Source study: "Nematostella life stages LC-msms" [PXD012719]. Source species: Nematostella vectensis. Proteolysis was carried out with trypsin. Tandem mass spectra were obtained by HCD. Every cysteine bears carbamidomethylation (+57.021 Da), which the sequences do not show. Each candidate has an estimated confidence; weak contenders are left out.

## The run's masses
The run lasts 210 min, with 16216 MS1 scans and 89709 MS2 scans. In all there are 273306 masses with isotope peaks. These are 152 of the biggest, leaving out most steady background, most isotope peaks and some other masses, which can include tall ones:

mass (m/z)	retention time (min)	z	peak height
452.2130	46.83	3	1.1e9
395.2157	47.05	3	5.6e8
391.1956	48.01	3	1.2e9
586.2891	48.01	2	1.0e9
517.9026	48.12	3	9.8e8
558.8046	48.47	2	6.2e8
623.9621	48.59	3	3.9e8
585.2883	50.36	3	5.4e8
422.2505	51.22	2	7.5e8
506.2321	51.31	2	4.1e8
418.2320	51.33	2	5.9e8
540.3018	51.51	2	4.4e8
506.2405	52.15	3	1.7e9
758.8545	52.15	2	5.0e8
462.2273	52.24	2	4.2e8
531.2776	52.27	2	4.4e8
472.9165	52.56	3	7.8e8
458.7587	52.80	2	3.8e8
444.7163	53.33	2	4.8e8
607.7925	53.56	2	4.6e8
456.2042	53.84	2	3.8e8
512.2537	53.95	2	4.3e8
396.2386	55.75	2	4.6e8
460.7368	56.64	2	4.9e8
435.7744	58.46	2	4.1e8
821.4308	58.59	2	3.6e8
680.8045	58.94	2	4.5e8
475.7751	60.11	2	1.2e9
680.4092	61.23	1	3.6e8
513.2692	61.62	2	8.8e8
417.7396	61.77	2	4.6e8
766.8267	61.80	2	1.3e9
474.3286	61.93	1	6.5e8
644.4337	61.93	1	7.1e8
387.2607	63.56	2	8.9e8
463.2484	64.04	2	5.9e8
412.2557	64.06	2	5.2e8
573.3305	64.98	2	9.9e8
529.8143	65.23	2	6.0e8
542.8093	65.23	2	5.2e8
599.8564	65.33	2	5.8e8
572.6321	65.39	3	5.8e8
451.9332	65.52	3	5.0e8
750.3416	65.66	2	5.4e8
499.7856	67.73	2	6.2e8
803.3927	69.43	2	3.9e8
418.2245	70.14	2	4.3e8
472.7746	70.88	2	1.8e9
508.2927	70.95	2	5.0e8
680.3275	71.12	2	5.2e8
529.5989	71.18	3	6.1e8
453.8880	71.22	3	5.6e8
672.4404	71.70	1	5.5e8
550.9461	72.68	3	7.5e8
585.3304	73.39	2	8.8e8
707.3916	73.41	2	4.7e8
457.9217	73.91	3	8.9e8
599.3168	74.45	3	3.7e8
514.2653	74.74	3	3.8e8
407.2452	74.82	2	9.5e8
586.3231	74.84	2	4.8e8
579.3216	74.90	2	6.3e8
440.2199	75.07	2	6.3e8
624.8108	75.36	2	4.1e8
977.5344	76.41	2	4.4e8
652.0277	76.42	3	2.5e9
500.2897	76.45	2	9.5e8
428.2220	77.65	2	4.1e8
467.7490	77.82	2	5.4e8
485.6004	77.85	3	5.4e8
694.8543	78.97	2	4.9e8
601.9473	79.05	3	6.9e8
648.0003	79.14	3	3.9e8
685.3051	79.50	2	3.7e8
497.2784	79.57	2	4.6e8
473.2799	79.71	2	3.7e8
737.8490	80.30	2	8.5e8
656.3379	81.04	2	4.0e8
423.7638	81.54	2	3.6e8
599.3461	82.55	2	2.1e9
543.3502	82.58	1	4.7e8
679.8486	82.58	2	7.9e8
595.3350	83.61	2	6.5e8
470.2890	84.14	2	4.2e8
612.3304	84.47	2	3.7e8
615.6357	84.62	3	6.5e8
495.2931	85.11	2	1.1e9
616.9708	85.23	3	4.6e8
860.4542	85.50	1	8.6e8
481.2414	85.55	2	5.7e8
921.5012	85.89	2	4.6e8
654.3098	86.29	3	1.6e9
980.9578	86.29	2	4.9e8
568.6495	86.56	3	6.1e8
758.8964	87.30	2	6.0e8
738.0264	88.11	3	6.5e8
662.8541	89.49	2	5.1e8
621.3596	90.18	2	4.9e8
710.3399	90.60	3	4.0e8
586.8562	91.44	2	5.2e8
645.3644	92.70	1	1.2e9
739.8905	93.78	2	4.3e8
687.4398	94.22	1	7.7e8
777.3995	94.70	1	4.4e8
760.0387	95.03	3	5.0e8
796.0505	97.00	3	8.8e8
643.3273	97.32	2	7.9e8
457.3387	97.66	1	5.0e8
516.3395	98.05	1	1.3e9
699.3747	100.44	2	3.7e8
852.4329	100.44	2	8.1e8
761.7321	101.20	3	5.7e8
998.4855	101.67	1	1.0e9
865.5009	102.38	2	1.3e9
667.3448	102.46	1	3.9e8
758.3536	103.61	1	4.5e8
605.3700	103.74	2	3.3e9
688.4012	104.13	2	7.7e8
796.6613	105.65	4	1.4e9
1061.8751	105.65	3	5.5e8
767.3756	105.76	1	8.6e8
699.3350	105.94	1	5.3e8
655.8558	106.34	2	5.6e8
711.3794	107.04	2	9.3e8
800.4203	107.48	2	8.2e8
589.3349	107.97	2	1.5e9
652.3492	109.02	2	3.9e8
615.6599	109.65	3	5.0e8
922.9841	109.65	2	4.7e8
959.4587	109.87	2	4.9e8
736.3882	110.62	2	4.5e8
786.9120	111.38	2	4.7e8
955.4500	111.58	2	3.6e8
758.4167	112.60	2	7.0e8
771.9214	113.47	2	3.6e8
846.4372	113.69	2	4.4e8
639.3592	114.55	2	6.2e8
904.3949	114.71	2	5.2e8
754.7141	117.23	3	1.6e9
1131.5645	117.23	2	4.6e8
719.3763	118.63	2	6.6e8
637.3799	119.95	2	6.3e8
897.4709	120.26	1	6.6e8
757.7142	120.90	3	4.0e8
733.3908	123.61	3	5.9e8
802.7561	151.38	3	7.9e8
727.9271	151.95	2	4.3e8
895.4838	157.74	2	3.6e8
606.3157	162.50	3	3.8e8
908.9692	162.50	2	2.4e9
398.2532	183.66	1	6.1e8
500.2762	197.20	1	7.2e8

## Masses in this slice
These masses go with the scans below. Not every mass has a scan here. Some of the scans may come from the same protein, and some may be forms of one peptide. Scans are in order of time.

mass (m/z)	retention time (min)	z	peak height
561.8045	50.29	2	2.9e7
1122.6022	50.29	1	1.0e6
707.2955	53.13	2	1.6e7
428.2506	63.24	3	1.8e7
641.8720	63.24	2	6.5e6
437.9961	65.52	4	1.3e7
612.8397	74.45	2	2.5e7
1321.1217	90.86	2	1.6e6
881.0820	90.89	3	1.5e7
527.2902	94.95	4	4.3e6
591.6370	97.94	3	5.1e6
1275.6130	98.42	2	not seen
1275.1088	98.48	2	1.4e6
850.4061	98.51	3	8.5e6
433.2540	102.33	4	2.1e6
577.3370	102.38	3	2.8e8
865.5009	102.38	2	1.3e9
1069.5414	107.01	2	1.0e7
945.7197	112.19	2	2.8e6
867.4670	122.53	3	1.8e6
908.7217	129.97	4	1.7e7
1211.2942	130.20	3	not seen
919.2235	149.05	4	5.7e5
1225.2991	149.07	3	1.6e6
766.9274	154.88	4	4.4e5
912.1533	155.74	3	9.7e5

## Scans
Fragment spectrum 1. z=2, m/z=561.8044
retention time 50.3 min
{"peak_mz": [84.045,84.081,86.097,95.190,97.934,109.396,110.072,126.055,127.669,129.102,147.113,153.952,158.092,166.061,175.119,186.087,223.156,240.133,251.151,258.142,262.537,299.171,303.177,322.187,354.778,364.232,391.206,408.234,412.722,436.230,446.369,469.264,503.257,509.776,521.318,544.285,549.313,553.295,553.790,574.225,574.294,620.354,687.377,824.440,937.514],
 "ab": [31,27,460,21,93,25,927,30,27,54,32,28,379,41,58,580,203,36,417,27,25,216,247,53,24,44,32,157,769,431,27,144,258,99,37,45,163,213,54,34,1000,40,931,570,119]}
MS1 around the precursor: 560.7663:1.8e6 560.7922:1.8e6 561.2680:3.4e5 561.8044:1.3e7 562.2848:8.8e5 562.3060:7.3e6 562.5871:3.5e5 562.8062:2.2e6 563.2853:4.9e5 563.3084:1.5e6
Matches: {"NALHLAAEAGR": "near certain, 99%"}
Matched peaks: 574.29 y6; 687.38 y7; 110.07 imm(H); 412.72 y8^2; 186.09 b2; 824.44 y8; 86.10 imm(L/I); 436.23 b4; 251.15 internal LH; 158.09 a2; 503.26 y5; 303.18 y3; 299.17 b3; 553.30 precursor-NH3^2; 223.16 internal LH-CO; 549.31 b5; 408.23 a4; 469.26 y9^2; 937.51 y9; 175.12 y1; 322.19 internal ALH; 364.23 internal LHL; 620.35 b6; 521.32 a5; 84.05 imm(E-H2O)

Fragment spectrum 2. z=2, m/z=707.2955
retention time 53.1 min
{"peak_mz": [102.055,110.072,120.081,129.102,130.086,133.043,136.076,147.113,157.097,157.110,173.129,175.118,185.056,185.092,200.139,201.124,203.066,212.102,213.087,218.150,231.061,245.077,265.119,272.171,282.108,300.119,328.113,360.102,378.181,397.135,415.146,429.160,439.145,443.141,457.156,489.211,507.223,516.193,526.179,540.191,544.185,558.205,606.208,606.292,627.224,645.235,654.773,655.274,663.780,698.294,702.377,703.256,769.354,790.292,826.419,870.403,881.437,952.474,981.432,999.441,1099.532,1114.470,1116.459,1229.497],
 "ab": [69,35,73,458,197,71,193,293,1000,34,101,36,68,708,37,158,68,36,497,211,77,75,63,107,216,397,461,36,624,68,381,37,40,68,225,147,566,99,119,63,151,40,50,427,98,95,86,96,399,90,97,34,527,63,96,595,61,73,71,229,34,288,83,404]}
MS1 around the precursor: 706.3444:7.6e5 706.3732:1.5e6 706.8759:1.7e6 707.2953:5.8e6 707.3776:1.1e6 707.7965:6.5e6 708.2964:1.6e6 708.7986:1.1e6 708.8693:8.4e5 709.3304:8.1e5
Matches: {"SPDDETYVECAK": "near certain, 99%"}
Matched peaks: 157.10 a2; 185.09 b2; 378.18 y3; 870.40 y7; 507.22 y4; 769.35 y6; 213.09 internal PD; 328.11 internal PDD; 129.10 y1-H2O; 606.29 y5; 1229.50 y10; 663.78 y11^2; 300.12 b3; 415.15 b4; 147.11 y1; 1114.47 y9; 999.44 y8; 457.16 internal PDDE; 282.11 b3-H2O; 218.15 y2; 130.09 y1-NH3; 136.08 imm(Y); 201.12 y2-NH3; 544.19 b5; 489.21 y4-H2O; 526.18 b5-H2O; 516.19 a5; 627.22 b6-H2O; 655.27 y11-H2O^2 isotope; 645.24 b6; 698.29 precursor-H2O^2; 654.77 y11-H2O^2; 231.06 internal DD; 245.08 internal DE; 133.04 imm(C(cam)); 981.43 y8-H2O; 102.06 imm(E); 203.07 internal DD-CO; 397.14 b4-H2O; 790.29 b7-H2O; 265.12 internal TY; 558.21 internal PDDET; 200.14 y2-H2O; 360.10 internal DDE

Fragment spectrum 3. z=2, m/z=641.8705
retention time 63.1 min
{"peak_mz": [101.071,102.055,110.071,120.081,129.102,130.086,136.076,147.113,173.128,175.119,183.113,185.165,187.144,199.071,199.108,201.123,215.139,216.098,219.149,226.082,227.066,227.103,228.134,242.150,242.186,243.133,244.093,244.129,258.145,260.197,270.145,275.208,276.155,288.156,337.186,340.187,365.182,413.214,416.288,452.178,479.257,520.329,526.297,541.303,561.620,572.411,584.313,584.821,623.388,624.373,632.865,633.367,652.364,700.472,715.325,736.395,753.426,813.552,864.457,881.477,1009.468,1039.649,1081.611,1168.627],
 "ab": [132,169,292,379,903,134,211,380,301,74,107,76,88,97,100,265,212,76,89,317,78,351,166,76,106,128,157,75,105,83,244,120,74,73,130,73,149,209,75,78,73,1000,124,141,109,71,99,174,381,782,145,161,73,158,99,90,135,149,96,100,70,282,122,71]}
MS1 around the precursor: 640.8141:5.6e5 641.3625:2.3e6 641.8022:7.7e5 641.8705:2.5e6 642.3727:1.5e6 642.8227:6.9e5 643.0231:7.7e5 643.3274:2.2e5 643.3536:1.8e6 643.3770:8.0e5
Matches: {"ENPEIQALIKK": "near certain, 99%"}
Matched peaks: 520.33 y9^2; 129.10 y1-H2O; 147.11 y1; 226.08 b2-H2O; 1039.65 y9; 102.06 a1; 633.37 precursor-H2O^2 isotope; 700.47 y6; 244.09 b2; 813.55 y7; 632.87 precursor-H2O^2; 130.09 y1-NH3; 101.07 imm(Q); 275.21 y2; 452.18 b4-H2O; 227.07 b2-NH3; 216.10 a2; 652.36 internal PEIQAL; 340.19 internal PEI; 572.41 y5

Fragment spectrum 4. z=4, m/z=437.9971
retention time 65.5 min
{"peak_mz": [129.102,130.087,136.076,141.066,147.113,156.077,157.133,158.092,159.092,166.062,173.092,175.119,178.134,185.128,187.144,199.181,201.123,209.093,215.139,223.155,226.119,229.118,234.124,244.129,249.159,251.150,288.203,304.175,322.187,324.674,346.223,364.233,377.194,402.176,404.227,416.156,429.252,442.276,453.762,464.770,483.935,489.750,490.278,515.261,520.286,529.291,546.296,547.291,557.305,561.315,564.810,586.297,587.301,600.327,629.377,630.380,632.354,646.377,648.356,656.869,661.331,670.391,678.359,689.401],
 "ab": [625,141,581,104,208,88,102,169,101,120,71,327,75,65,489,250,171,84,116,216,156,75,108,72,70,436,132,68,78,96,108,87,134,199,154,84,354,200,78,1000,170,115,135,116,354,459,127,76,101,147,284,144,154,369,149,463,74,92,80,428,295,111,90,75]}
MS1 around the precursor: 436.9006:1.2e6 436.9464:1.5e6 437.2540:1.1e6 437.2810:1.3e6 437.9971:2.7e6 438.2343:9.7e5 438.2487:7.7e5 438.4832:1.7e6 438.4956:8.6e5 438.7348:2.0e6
Matches: {"NALHLAAEAGRENILR picked at isotope +1": "near certain, 98%"}
Matched peaks: 464.77 y8^2; 529.29 y9^2; 656.87 y12^2; 600.33 y11^2; 520.29 y9-H2O^2; 429.25 y7^2; 175.12 y1; 564.81 y10^2; 483.94 y13^3; 158.09 a2; 288.20 y2; 364.23 internal LHL; 648.36 y12-NH3^2; 322.19 internal ALH

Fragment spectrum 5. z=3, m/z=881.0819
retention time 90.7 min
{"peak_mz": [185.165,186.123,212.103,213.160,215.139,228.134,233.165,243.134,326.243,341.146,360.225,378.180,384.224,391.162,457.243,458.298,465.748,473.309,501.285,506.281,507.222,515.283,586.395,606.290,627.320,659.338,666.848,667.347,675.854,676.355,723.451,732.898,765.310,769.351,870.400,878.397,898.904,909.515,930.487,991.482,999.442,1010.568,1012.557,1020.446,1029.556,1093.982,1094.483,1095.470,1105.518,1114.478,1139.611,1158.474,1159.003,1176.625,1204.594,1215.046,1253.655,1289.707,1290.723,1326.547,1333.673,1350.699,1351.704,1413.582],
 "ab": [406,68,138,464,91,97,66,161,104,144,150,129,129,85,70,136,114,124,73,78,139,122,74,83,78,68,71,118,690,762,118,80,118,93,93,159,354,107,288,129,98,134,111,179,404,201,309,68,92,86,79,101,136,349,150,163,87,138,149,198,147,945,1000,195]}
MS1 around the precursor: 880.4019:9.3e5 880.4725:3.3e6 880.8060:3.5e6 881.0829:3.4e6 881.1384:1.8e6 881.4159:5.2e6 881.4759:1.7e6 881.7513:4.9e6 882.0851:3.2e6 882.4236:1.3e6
Compared with scan 2, this peptide measures about 1227.65 Da heavier. Recurring here: scan 2's y3, y4, y5, y6, y7, y8 and y9.
Matches: {"VLLEFGADPTGKSPDDETYVECAK": "near certain, 99%"}
Matched peaks: 213.16 b2; 185.17 a2; 898.90 y16^2; 1094.48 y20^2 isotope; 1093.98 y20^2; 1326.55 y11; 1413.58 y12; 1020.45 y19^2; 1215.05 y22^2; 341.15 internal GADP; 507.22 y4; 378.18 y3; 384.22 internal PTGK; 326.24 b3; 999.44 y8; 769.35 y6; 870.40 y7; 1114.48 y9; 391.16 internal FGAD; 606.29 y5

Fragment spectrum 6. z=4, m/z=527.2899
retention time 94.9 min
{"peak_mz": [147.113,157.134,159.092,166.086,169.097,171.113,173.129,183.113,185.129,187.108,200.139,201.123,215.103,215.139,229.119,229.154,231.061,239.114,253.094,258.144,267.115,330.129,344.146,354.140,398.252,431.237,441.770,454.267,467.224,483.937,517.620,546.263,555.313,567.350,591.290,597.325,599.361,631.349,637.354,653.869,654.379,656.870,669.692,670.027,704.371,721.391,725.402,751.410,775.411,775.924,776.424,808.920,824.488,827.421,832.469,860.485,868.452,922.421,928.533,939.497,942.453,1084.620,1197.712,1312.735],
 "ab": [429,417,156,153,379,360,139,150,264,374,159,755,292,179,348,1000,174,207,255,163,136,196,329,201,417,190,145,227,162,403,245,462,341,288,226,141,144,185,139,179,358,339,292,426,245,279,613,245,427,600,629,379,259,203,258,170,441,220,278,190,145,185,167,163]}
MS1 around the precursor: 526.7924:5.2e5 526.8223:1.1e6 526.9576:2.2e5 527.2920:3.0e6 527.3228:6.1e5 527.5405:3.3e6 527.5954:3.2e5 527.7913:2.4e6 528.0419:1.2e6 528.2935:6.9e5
Matches: {"VDDILTHDLGVAVRPNPFK": "near certain, 99%"}
Matched peaks: 776.42 y14^2 isotope; 725.40 y13^2; 775.92 y14^2; 147.11 y1; 670.03 y18^3 isotope; 483.94 y13^3; 187.11 a2; 555.31 y15^3; 656.87 y12^2; 344.15 internal DDI; 215.10 b2; 669.69 y18^3; 928.53 y8; 832.47 y15^2; 517.62 y14^3; 354.14 internal THD; 330.13 b3; 631.35 y17^3; 1084.62 y10; 1197.71 y11; 1312.74 y12; 467.22 internal LTHD; 599.36 y11^2

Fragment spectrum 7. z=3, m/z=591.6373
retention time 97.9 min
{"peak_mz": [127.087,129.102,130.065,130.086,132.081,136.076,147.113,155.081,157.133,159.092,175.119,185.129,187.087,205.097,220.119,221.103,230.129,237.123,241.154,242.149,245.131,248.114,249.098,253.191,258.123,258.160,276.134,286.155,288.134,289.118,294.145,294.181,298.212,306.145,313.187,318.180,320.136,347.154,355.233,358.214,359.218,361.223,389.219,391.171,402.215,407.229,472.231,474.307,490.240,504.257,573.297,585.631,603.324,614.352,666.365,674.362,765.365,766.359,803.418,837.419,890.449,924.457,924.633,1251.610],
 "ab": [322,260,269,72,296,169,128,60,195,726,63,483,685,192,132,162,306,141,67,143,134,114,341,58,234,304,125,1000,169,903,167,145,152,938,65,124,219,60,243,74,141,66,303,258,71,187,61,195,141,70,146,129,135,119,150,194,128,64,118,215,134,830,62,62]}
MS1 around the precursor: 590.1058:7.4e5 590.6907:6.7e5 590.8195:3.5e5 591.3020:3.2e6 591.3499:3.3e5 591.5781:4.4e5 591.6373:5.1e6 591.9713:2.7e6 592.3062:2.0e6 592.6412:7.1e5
Matches: {"QHAAIFDVSHMLQFK picked at isotope +1": "very likely, 90%"}
Matched peaks: 249.10 b2-NH3; 129.10 y1-H2O; 391.17 b4-NH3; 320.14 b3-NH3; 666.37 y5; 294.18 y2; 890.45 y7; 585.63 precursor-NH3^3; 765.37 b7-H2O; 147.11 y1; 803.42 y6; 248.11 b2-H2O; 130.09 y1-NH3; 402.22 y6^2; 504.26 b5-NH3; 766.36 b7-NH3; 1251.61 y10

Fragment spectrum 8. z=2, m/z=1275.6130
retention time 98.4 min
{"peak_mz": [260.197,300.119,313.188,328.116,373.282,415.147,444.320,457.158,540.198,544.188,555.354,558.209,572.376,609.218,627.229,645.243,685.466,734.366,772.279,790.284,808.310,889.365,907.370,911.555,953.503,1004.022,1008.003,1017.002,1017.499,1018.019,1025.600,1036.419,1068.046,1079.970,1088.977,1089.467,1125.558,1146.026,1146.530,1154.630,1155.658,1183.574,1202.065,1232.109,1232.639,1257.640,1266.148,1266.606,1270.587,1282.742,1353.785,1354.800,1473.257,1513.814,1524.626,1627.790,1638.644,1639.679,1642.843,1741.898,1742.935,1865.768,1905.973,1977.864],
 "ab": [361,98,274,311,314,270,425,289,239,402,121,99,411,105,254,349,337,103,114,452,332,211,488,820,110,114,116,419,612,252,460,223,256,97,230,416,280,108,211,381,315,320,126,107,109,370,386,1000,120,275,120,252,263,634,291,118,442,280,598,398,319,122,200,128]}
Matches: {"SPDDETYVECAKENPEIQALIK picked at isotope +1": "near certain, 99%"}
Matched peaks: 1266.61 precursor-NH3^2; 911.56 y8; 1513.81 y13; 1642.84 y14; 907.37 b8; 1025.60 y9; 790.28 b7-H2O; 1638.64 b14; 444.32 y4; 572.38 y5; 544.19 b5; 1741.90 y15; 1154.63 y10; 260.20 y2; 645.24 b6; 685.47 y6; 808.31 b7; 373.28 y3; 328.12 internal PDD; 1524.63 b13; 457.16 internal PDDE; 1125.56 y19^2; 1282.74 y11; 313.19 internal IQA; 415.15 b4; 1068.05 y18^2; 627.23 b6-H2O; 1354.80 y12 isotope; 1088.98 b19^2; 1036.42 b9; 889.37 b8-H2O; 1977.86 b17; 1202.07 b21^2; 555.35 y5-NH3; 1353.79 y12; 558.21 internal PDDET; 300.12 b3; 1079.97 b19-H2O^2

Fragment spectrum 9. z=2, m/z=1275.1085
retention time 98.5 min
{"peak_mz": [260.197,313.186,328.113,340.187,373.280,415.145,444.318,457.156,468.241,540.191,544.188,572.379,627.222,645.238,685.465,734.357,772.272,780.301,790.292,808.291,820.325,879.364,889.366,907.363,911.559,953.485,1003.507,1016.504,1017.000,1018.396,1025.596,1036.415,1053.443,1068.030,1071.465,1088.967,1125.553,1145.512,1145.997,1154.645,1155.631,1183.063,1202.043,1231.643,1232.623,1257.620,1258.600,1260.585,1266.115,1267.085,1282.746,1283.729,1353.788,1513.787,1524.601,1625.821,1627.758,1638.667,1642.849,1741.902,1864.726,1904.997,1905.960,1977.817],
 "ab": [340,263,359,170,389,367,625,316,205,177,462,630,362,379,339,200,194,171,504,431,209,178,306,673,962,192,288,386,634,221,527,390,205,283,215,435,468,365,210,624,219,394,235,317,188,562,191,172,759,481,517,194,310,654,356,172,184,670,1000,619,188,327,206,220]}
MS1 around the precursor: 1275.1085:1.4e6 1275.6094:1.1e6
Against scan 2, this peptide measures about 1135.63 Da heavier. Shared peaks include that scan's b4, b5 and b6. Shifted by that mass: that scan's y1 to 1282.75 (y11 here), y2 to 1353.79 (y12 here), y3 to 1513.79 (y13 here), y4 to 1642.85 (y14 here), y5 to 1741.90 (y15 here).
Matches: {"SPDDETYVECAKENPEIQALIK": "near certain, 99%"}
Matched peaks: 1642.85 y14; 911.56 y8; 1266.12 precursor-H2O^2; 907.36 b8; 1638.67 b14; 1513.79 y13; 572.38 y5; 444.32 y4; 1154.65 y10; 1741.90 y15; 1025.60 y9; 1282.75 y11; 790.29 b7-H2O; 1125.55 y19^2; 544.19 b5; 1088.97 b19^2; 808.29 b7; 1183.06 y20^2; 1036.42 b9; 373.28 y3; 645.24 b6; 415.15 b4; 1145.51 b20^2; 627.22 b6-H2O; 328.11 internal PDD; 1524.60 b13; 260.20 y2; 685.47 y6; 1905.00 y16; 457.16 internal PDDE; 1353.79 y12; 889.37 b8-H2O; 1003.51 y17^2; 1068.03 y18^2; 313.19 internal IQA; 1202.04 b21^2; 1018.40 b9-H2O; 1977.82 b17; 1053.44 b18^2; 468.24 internal PEIQ; 1864.73 b16; 1625.82 y14-NH3; 780.30 a7; 340.19 internal PEI

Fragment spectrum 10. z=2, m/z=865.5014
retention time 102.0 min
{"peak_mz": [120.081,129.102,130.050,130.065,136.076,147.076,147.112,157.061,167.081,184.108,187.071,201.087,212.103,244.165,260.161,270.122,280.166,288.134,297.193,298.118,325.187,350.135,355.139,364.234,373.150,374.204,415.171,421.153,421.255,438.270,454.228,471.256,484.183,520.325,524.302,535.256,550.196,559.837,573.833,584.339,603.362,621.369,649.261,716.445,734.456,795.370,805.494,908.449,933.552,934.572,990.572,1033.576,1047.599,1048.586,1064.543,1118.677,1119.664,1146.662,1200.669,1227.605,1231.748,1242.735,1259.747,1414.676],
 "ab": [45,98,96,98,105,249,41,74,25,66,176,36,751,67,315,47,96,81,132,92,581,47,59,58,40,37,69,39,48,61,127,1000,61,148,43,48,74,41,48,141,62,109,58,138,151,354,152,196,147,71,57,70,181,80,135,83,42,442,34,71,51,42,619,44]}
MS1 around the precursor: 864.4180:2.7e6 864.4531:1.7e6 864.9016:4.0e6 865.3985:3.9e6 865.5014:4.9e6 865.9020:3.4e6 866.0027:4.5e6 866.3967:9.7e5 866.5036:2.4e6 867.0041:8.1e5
Matches: {"LLHGVTIAQGGVLPNIQ": "near certain, 99%"}
Matched peaks: 471.26 y4; 212.10 internal PN; 1259.75 b13; 325.19 internal LPN; 1146.66 b12; 260.16 y2; 147.08 y1; 1047.60 b11; 805.49 b8; 734.46 b7; 520.33 b5; 933.55 b9; 584.34 y5; 716.45 b7-H2O; 454.23 y4-NH3; 621.37 b6; 130.05 y1-NH3; 184.11 internal PN-CO; 603.36 b6-H2O; 438.27 internal LPNI; 364.23 b3; 990.57 b10; 1231.75 a13; 573.83 b12^2; 421.26 b4; 524.30 b11^2; 374.20 y3

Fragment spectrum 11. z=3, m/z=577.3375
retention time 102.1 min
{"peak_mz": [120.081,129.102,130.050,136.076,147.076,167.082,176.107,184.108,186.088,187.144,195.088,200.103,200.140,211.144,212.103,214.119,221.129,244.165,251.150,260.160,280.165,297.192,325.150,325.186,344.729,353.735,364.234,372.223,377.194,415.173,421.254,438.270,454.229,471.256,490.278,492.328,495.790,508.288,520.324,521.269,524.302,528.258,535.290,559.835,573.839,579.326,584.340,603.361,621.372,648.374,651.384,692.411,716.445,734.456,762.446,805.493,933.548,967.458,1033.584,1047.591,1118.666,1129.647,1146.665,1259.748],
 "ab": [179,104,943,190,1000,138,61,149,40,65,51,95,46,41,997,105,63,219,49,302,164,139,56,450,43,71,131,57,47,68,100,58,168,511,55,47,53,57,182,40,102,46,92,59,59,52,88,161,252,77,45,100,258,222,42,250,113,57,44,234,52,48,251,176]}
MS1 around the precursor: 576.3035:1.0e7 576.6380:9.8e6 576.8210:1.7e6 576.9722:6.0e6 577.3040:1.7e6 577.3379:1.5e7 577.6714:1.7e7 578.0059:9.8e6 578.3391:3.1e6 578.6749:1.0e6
Same neutral mass as scan 10, at another charge and at about the same time. Shared peaks include scan 10's b11^2, b12, b12^2, b13, y1, y2, y4 and y5.
Matches: {"LLHGVTIAQGGVLPNIQ": "near certain, 99%"}
Matched peaks: 147.08 y1; 212.10 internal PN; 130.05 y1-NH3; 471.26 y4; 325.19 internal LPN; 260.16 y2; 716.45 b7-H2O; 621.37 b6; 1146.67 b12; 805.49 b8; 1047.59 b11; 734.46 b7; 520.32 b5; 1259.75 b13; 454.23 y4-NH3; 603.36 b6-H2O; 184.11 internal PN-CO; 364.23 b3; 933.55 b9; 214.12 internal GGV; 524.30 b11^2; 421.25 b4; 200.10 internal AQ; 584.34 y5; 573.84 b12^2; 438.27 internal LPNI; 495.79 b10^2; 1118.67 a12; 195.09 internal HG; 251.15 internal LH; 492.33 a5; 211.14 internal LP; 186.09 internal QG

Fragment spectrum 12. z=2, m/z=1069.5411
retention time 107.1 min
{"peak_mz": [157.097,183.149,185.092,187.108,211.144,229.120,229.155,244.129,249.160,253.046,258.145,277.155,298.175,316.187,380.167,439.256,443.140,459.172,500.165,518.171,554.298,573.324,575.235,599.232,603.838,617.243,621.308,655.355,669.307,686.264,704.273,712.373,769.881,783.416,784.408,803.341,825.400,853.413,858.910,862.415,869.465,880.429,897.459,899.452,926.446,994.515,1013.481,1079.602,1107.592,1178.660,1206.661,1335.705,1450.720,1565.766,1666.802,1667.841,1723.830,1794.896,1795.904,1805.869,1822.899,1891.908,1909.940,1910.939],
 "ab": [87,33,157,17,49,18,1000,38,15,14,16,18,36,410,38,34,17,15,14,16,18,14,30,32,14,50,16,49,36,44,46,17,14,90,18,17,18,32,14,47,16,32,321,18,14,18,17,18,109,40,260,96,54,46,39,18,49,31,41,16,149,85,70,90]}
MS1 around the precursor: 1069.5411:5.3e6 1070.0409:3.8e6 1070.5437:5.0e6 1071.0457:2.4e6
Matches: {"YLLQHGANPLVEDDTGVSPL": "near certain, 99%"}
Matched peaks: 229.16 y2; 316.19 y3; 897.46 b8; 1206.66 b11; 185.09 internal SP; 1822.90 b17; 1107.59 b10; 1335.71 b12; 1910.94 b18 isotope; 783.42 b7; 157.10 internal GV; 1891.91 b18-H2O; 1909.94 b18; 1450.72 b13; 1723.83 b16; 211.14 y2-H2O; 655.36 b5; 862.42 b16^2; 1565.77 b14; 1795.90 a17 isotope; 1178.66 a11; 1666.80 b15; 244.13 internal GVS; 380.17 internal HGAN; 669.31 internal PLVEDD; 298.18 y3-H2O; 439.26 internal PLVE; 880.43 b8-NH3; 853.41 b16-H2O^2; 1794.90 a17; 554.30 b10^2; 277.16 b2; 825.40 b15-NH3^2; 1079.60 a10; 229.12 internal VE; 994.52 b9; 712.37 b6; 187.11 internal VS; 1013.48 y10-H2O; 869.47 a8; 258.15 internal TGV; 1805.87 b17-NH3; 249.16 a2; 459.17 internal VEDD; 573.32 y6; 603.84 b11^2

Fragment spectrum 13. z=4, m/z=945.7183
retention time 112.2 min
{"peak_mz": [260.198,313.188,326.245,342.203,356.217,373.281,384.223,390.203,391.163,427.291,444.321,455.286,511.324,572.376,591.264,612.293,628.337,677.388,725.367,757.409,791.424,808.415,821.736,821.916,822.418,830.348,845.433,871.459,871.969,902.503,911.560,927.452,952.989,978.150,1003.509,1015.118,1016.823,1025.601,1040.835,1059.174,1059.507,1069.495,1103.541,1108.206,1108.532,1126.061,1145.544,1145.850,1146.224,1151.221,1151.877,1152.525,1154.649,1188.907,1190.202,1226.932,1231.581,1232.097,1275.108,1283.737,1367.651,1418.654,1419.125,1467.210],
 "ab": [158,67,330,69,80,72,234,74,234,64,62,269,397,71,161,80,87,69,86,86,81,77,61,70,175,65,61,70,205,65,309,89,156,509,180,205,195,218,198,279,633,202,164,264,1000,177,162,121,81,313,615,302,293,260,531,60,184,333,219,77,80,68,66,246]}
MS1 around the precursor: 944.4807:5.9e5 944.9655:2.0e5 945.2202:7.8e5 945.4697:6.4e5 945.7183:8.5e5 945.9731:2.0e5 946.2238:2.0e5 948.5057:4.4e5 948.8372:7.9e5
Matches: {"VLLEFGADPTGKSPDDETYVECAKENPEIQALIK picked at isotope +3": "near certain, 99%"}
Matched peaks: 1108.53 y30^3 isotope; 1059.51 b20-NH3^2; 978.15 y26^3; 326.25 b3; 1151.22 y31^3; 911.56 y8; 1154.65 y10; 1059.17 y29^3; 455.29 b4; 1108.21 y30^3; 1188.91 y32^3; 391.16 internal FGAD; 384.22 internal PTGK; 1275.11 y22^2; 1025.60 y9; 871.97 y15^2 isotope; 1231.58 y21^2; 1003.51 y17^2; 822.42 b16^2 isotope; 260.20 y2; 952.99 y16^2; 757.41 y13^2; 356.22 internal LLE; 1367.65 y24^2; 390.20 internal LEF; 373.28 y3; 572.38 y5; 871.46 y15^2; 821.92 b16^2; 677.39 y12^2; 313.19 internal KSP; 427.29 y4-NH3; 444.32 y4; 845.43 b8

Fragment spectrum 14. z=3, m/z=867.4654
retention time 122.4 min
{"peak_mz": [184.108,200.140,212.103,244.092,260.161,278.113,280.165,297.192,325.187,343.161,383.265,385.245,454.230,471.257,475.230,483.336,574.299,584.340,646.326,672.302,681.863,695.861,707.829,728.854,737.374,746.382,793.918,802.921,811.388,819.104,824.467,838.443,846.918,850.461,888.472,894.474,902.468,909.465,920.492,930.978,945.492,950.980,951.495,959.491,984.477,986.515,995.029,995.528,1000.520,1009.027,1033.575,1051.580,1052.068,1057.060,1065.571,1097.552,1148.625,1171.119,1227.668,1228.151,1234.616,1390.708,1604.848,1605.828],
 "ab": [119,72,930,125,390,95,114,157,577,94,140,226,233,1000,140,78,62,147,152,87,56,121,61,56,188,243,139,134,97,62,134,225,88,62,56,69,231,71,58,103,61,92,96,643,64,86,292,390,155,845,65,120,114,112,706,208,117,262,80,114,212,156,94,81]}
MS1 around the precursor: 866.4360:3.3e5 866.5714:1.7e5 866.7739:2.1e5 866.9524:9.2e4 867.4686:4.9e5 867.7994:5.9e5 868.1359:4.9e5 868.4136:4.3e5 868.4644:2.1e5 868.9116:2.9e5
Compared with scan 11, the neutral mass is about 870.38 Da heavier. The peaks in common include that scan's y2, y4 and y5. Shifted by that mass, divided by the ion's charge: that scan's b3 to 1234.62 (b10 here), b5 to 1390.71 (b12 here), b7 to 1604.85 (b14 here), b10^2 to 930.98 (b17^2 here), b11^2 to 959.49 (b18^2 here).
Matches: {"NDEELNRLLHGVTIAQGGVLPNIQ": "near certain, 98%"}
Matched peaks: 471.26 y4; 212.10 internal PN; 1009.03 b19^2; 1065.57 b20^2; 959.49 b18^2; 325.19 internal LPN; 260.16 y2; 1171.12 b22^2; 746.38 b13^2; 454.23 y4-NH3; 902.47 b16^2; 385.25 internal VTIA; 838.44 b15^2; 1234.62 b10; 1097.55 b9; 737.37 b13-H2O^2; 1390.71 b12; 1000.52 b19-NH3^2; 646.33 b11^2; 584.34 y5; 793.92 b14-H2O^2; 802.92 b14^2; 695.86 b12^2; 184.11 internal PN-CO; 1057.06 b20-NH3^2; 930.98 b17^2; 1604.85 b14; 950.98 b18-NH3^2; 1227.67 b23^2; 984.48 b8

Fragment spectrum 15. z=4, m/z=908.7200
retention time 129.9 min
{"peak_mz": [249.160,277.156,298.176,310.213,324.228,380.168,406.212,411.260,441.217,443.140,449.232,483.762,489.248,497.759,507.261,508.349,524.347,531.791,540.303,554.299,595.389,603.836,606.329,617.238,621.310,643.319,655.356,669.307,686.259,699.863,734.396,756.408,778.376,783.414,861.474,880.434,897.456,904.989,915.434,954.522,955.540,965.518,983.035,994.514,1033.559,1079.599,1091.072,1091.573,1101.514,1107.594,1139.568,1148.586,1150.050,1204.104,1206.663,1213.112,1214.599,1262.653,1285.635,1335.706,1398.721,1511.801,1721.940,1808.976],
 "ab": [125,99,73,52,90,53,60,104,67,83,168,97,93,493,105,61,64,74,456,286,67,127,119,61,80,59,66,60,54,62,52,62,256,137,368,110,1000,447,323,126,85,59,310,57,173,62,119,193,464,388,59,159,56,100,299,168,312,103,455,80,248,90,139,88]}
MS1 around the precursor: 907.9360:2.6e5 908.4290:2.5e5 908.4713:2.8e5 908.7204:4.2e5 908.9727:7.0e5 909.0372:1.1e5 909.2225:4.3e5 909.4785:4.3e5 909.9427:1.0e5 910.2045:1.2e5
Matches: {"YLLQHGANPLVEDDTGVSPLLIAIWHGDVTCVK picked at isotope +1": "near certain, 99%"}
Matched peaks: 897.46 b8; 497.76 b9^2; 1101.51 y9; 1285.64 y11; 904.99 y16^2; 1107.59 b10; 861.47 y15^2; 915.43 y8; 1214.60 y10; 983.04 y18^2; 1206.66 b11; 554.30 b10^2; 778.38 y7; 1398.72 y12; 1091.57 y20^2 isotope; 1033.56 y19^2; 1213.11 y22^2; 449.23 b8^2; 1148.59 y21^2; 1721.94 y15; 783.41 b7; 603.84 b11^2; 954.52 y17^2; 249.16 a2; 1091.07 y20^2; 606.33 y5; 880.43 b8-NH3; 507.26 y4; 411.26 internal SPLL; 1204.10 y22-H2O^2; 277.16 b2; 489.25 y4-H2O; 1511.80 y13; 324.23 internal PLL; 1808.98 y16; 1335.71 b12; 298.18 internal SPL; 655.36 b5; 1079.60 a10; 699.86 y12^2; 756.41 y13^2; 508.35 internal PLLIA; 669.31 internal PLVEDD; 406.21 y3; 643.32 y11^2; 994.51 b9; 380.17 internal HGAN; 310.21 internal PLV

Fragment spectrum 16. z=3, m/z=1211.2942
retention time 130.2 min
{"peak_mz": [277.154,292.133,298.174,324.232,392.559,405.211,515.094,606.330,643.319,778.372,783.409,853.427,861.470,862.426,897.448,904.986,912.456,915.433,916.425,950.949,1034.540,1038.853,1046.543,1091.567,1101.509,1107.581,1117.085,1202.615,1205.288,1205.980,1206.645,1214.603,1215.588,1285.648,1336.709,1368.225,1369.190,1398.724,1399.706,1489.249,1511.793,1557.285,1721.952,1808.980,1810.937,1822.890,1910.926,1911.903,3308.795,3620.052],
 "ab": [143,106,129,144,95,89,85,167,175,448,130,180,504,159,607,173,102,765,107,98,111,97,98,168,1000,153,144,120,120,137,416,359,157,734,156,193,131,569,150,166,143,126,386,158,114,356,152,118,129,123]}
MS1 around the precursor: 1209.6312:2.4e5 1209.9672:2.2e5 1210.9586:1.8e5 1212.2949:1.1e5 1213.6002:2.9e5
Matches: {"YLLQHGANPLVEDDTGVSPLLIAIWHGDVTCVK picked at isotope +1": "near certain, 99%"}
Matched peaks: 1101.51 y9; 915.43 y8; 1285.65 y11; 897.45 b8; 1398.72 y12; 861.47 y15^2; 778.37 y7; 1206.65 b11; 1721.95 y15; 1214.60 y10; 1822.89 b17; 853.43 b16-H2O^2; 643.32 y11^2; 904.99 y16^2; 606.33 y5; 862.43 b16^2; 1808.98 y16; 1107.58 b10; 1117.09 b21^2; 1511.79 y13; 277.15 b2; 783.41 b7; 298.17 internal SPL; 1557.29 y29^2; 1205.29 precursor-NH3^3

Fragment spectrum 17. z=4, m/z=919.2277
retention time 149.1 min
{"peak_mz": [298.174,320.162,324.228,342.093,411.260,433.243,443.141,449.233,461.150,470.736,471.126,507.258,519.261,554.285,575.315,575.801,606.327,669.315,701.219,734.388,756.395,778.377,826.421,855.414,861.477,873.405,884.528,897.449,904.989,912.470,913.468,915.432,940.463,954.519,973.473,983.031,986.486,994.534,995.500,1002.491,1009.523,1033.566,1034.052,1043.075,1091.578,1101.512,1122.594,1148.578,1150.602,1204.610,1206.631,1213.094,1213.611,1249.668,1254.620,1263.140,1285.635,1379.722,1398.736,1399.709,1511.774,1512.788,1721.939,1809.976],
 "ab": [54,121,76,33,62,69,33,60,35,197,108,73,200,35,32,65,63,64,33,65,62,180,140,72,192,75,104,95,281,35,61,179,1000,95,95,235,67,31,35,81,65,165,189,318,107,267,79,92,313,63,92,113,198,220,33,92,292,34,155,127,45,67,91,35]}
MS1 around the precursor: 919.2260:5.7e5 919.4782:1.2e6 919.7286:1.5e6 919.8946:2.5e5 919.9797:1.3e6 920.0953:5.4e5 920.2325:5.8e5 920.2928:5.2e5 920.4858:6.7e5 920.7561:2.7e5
Matches: {"[Carbamyl]-YLLQHGANPLVEDDTGVSPLLIAIWHGDVTCVK": "very likely, 85%"}
Matched peaks: 940.46 b8; 1150.60 b10; 1285.64 y11; 904.99 y16^2; 1101.51 y9; 983.03 y18^2; 1249.67 b11; 519.26 b9^2; 470.74 b8^2; 861.48 y15^2; 778.38 y7; 915.43 y8; 1033.57 y19^2; 1398.74 y12; 826.42 b7; 320.16 b2; 1213.09 y22^2; 954.52 y17^2; 1148.58 y21^2; 1721.94 y15; 324.23 internal PLL; 507.26 y4; 855.41 b15^2; 433.24 b3; 575.80 b10^2; 606.33 y5; 1204.61 y22-NH3^2; 756.40 y13^2; 411.26 internal SPLL; 298.17 internal SPL; 461.15 internal EDDT; 912.47 a8; 554.29 internal PLVED

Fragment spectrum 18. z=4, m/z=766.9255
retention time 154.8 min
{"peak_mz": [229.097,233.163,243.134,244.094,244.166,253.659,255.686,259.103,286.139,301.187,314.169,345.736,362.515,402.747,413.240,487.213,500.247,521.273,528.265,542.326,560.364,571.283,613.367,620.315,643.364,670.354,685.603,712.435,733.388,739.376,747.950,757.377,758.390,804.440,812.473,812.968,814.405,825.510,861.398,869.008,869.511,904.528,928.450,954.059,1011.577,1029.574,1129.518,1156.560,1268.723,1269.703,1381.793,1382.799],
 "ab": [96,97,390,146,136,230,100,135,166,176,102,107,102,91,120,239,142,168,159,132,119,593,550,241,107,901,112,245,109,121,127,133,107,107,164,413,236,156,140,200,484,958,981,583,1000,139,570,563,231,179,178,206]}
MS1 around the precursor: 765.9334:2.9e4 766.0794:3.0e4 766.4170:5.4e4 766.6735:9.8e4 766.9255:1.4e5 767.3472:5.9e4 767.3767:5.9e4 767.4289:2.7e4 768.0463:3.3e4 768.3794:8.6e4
Matches: {"DRLDAVSGNLDVALEILEDKALVALQGPK picked at isotope +2": "near certain, 99%"}
Matched peaks: 1011.58 y19^2; 928.45 b9; 904.53 y17^2; 670.35 b6; 571.28 b5; 954.06 y18^2; 1156.56 b11; 613.37 y6; 869.51 y16^2 isotope; 812.97 y15^2 isotope; 243.13 internal LE; 712.44 y7; 814.41 b8; 1268.72 y12; 1382.80 y13 isotope; 869.01 y16^2; 1381.79 y13; 301.19 y3; 521.27 b10^2; 286.14 internal DAV; 812.47 y15^2; 825.51 y8; 500.25 b4; 244.17 y2; 259.10 internal SGN; 757.38 b7; 542.33 y5; 747.95 y14^2; 739.38 b7-H2O; 413.24 internal VALE; 314.17 internal ALE

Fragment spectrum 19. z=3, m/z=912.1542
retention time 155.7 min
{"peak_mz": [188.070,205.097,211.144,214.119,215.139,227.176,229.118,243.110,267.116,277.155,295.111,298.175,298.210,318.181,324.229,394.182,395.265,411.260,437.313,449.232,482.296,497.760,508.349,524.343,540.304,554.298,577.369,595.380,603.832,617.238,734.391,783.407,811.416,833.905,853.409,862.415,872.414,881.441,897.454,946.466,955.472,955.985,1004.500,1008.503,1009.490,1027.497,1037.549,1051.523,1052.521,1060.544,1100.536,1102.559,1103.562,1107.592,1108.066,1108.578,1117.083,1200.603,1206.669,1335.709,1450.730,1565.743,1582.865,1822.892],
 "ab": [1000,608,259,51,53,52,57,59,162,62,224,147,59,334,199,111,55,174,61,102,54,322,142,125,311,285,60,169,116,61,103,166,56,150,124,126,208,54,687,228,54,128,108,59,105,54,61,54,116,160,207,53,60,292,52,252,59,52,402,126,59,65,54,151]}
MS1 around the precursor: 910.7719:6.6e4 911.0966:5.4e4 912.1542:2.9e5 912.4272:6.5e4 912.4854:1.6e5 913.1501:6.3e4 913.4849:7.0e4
Against scan 12, the neutral mass is about 596.37 Da heavier. Recurring here: that scan's b10^2, b11, b11^2, b12, b13, b14, b16^2 and b17.
Matches: {"YLLQHGANPLVEDDTGVSPLLIAIW": "near certain, 99%"}
Matched peaks: 897.45 b8; 205.10 y1; 1206.67 b11; 318.18 y2; 497.76 b9^2; 1107.59 b10; 554.30 b10^2; 211.14 internal PL; 1108.58 b21-NH3^2; 946.47 b18-H2O^2; 324.23 internal PLL; 411.26 internal SPLL; 783.41 b7; 1060.54 b20^2; 1822.89 b17; 833.91 b15^2; 298.18 internal SPL; 508.35 internal PLLIA; 1335.71 b12; 862.42 b16^2; 853.41 b16-H2O^2; 603.83 b11^2; 394.18 internal QHGA; 449.23 b8^2; 1565.74 b14; 277.16 b2; 437.31 internal PLLI; 1450.73 b13; 243.11 internal GAN; 1117.08 b21^2; 298.21 internal LIA; 229.12 internal VE; 1051.52 b20-H2O^2; 955.47 b18^2; 227.18 internal LL; 1200.60 b23-NH3^2; 1108.07 b21-H2O^2

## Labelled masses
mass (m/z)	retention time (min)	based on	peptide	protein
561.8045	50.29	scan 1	NALHLAAEAGR	Myotrophin (A7RZ60)
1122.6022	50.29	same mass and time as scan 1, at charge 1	NALHLAAEAGR	Myotrophin (A7RZ60)
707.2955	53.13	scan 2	SPDDETYVECAK	Myotrophin (A7RZ60)
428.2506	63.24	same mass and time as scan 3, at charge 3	ENPEIQALIKK	Myotrophin (A7RZ60)
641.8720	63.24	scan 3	ENPEIQALIKK	Myotrophin (A7RZ60)
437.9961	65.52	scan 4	NALHLAAEAGRENILR picked at isotope +1	Myotrophin (A7RZ60)
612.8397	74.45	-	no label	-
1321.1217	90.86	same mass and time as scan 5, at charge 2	VLLEFGADPTGKSPDDETYVECAK	Myotrophin (A7RZ60)
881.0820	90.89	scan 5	VLLEFGADPTGKSPDDETYVECAK	Myotrophin (A7RZ60)
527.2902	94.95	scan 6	VDDILTHDLGVAVRPNPFK	Peptidoglycan binding-like domain-containing protein (A7RZY3)
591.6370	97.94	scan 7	QHAAIFDVSHMLQFK picked at isotope +1	Aminomethyltransferase (A7SY95)
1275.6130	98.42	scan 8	SPDDETYVECAKENPEIQALIK picked at isotope +1	Myotrophin (A7RZ60)
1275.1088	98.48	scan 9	SPDDETYVECAKENPEIQALIK	Myotrophin (A7RZ60)
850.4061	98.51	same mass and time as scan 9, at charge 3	SPDDETYVECAKENPEIQALIK	Myotrophin (A7RZ60)
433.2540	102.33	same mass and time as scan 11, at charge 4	LLHGVTIAQGGVLPNIQ	Histone H4 (A7TCZ1)
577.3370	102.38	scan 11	LLHGVTIAQGGVLPNIQ	Histone H4 (A7TCZ1)
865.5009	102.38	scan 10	LLHGVTIAQGGVLPNIQ	Histone H4 (A7TCZ1)
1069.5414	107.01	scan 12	YLLQHGANPLVEDDTGVSPL	Myotrophin (A7RZ60)
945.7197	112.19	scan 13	VLLEFGADPTGKSPDDETYVECAKENPEIQALIK picked at isotope +3	Myotrophin (A7RZ60)
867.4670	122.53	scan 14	NDEELNRLLHGVTIAQGGVLPNIQ	Histone H4 (A7TCZ1)
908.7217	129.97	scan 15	YLLQHGANPLVEDDTGVSPLLIAIWHGDVTCVK picked at isotope +1	Myotrophin (A7RZ60)
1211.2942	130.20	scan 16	YLLQHGANPLVEDDTGVSPLLIAIWHGDVTCVK picked at isotope +1	Myotrophin (A7RZ60)
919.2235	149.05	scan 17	[Carbamyl]-YLLQHGANPLVEDDTGVSPLLIAIWHGDVTCVK	Myotrophin (A7RZ60)
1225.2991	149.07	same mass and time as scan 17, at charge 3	[Carbamyl]-YLLQHGANPLVEDDTGVSPLLIAIWHGDVTCVK	Myotrophin (A7RZ60)
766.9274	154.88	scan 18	DRLDAVSGNLDVALEILEDKALVALQGPK picked at isotope +2	Aminomethyltransferase (A7SY95)
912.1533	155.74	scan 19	YLLQHGANPLVEDDTGVSPLLIAIW	Myotrophin (A7RZ60)

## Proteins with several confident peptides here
- Scans 1, 2, 3, 4, 5, 8, 9, 12, 13, 15, 16, 17 and 19: 10 peptides of Myotrophin (NEMVEDRAFT_v1g236771, A7RZ60). These scans cover residues 46-129 of its 134 residues.
- Scans 7 and 18: 2 peptides of Aminomethyltransferase (NEMVEDRAFT_v1g137645, A7SY95). These scans cover residues 42-56 and 125-153 of its 373 residues.
- Scans 10, 11 and 14: 2 peptides of Histone H4 (NEMVEDRAFT_v1g225433, A7TCZ1). These scans cover residues 89-112 of its 254 residues.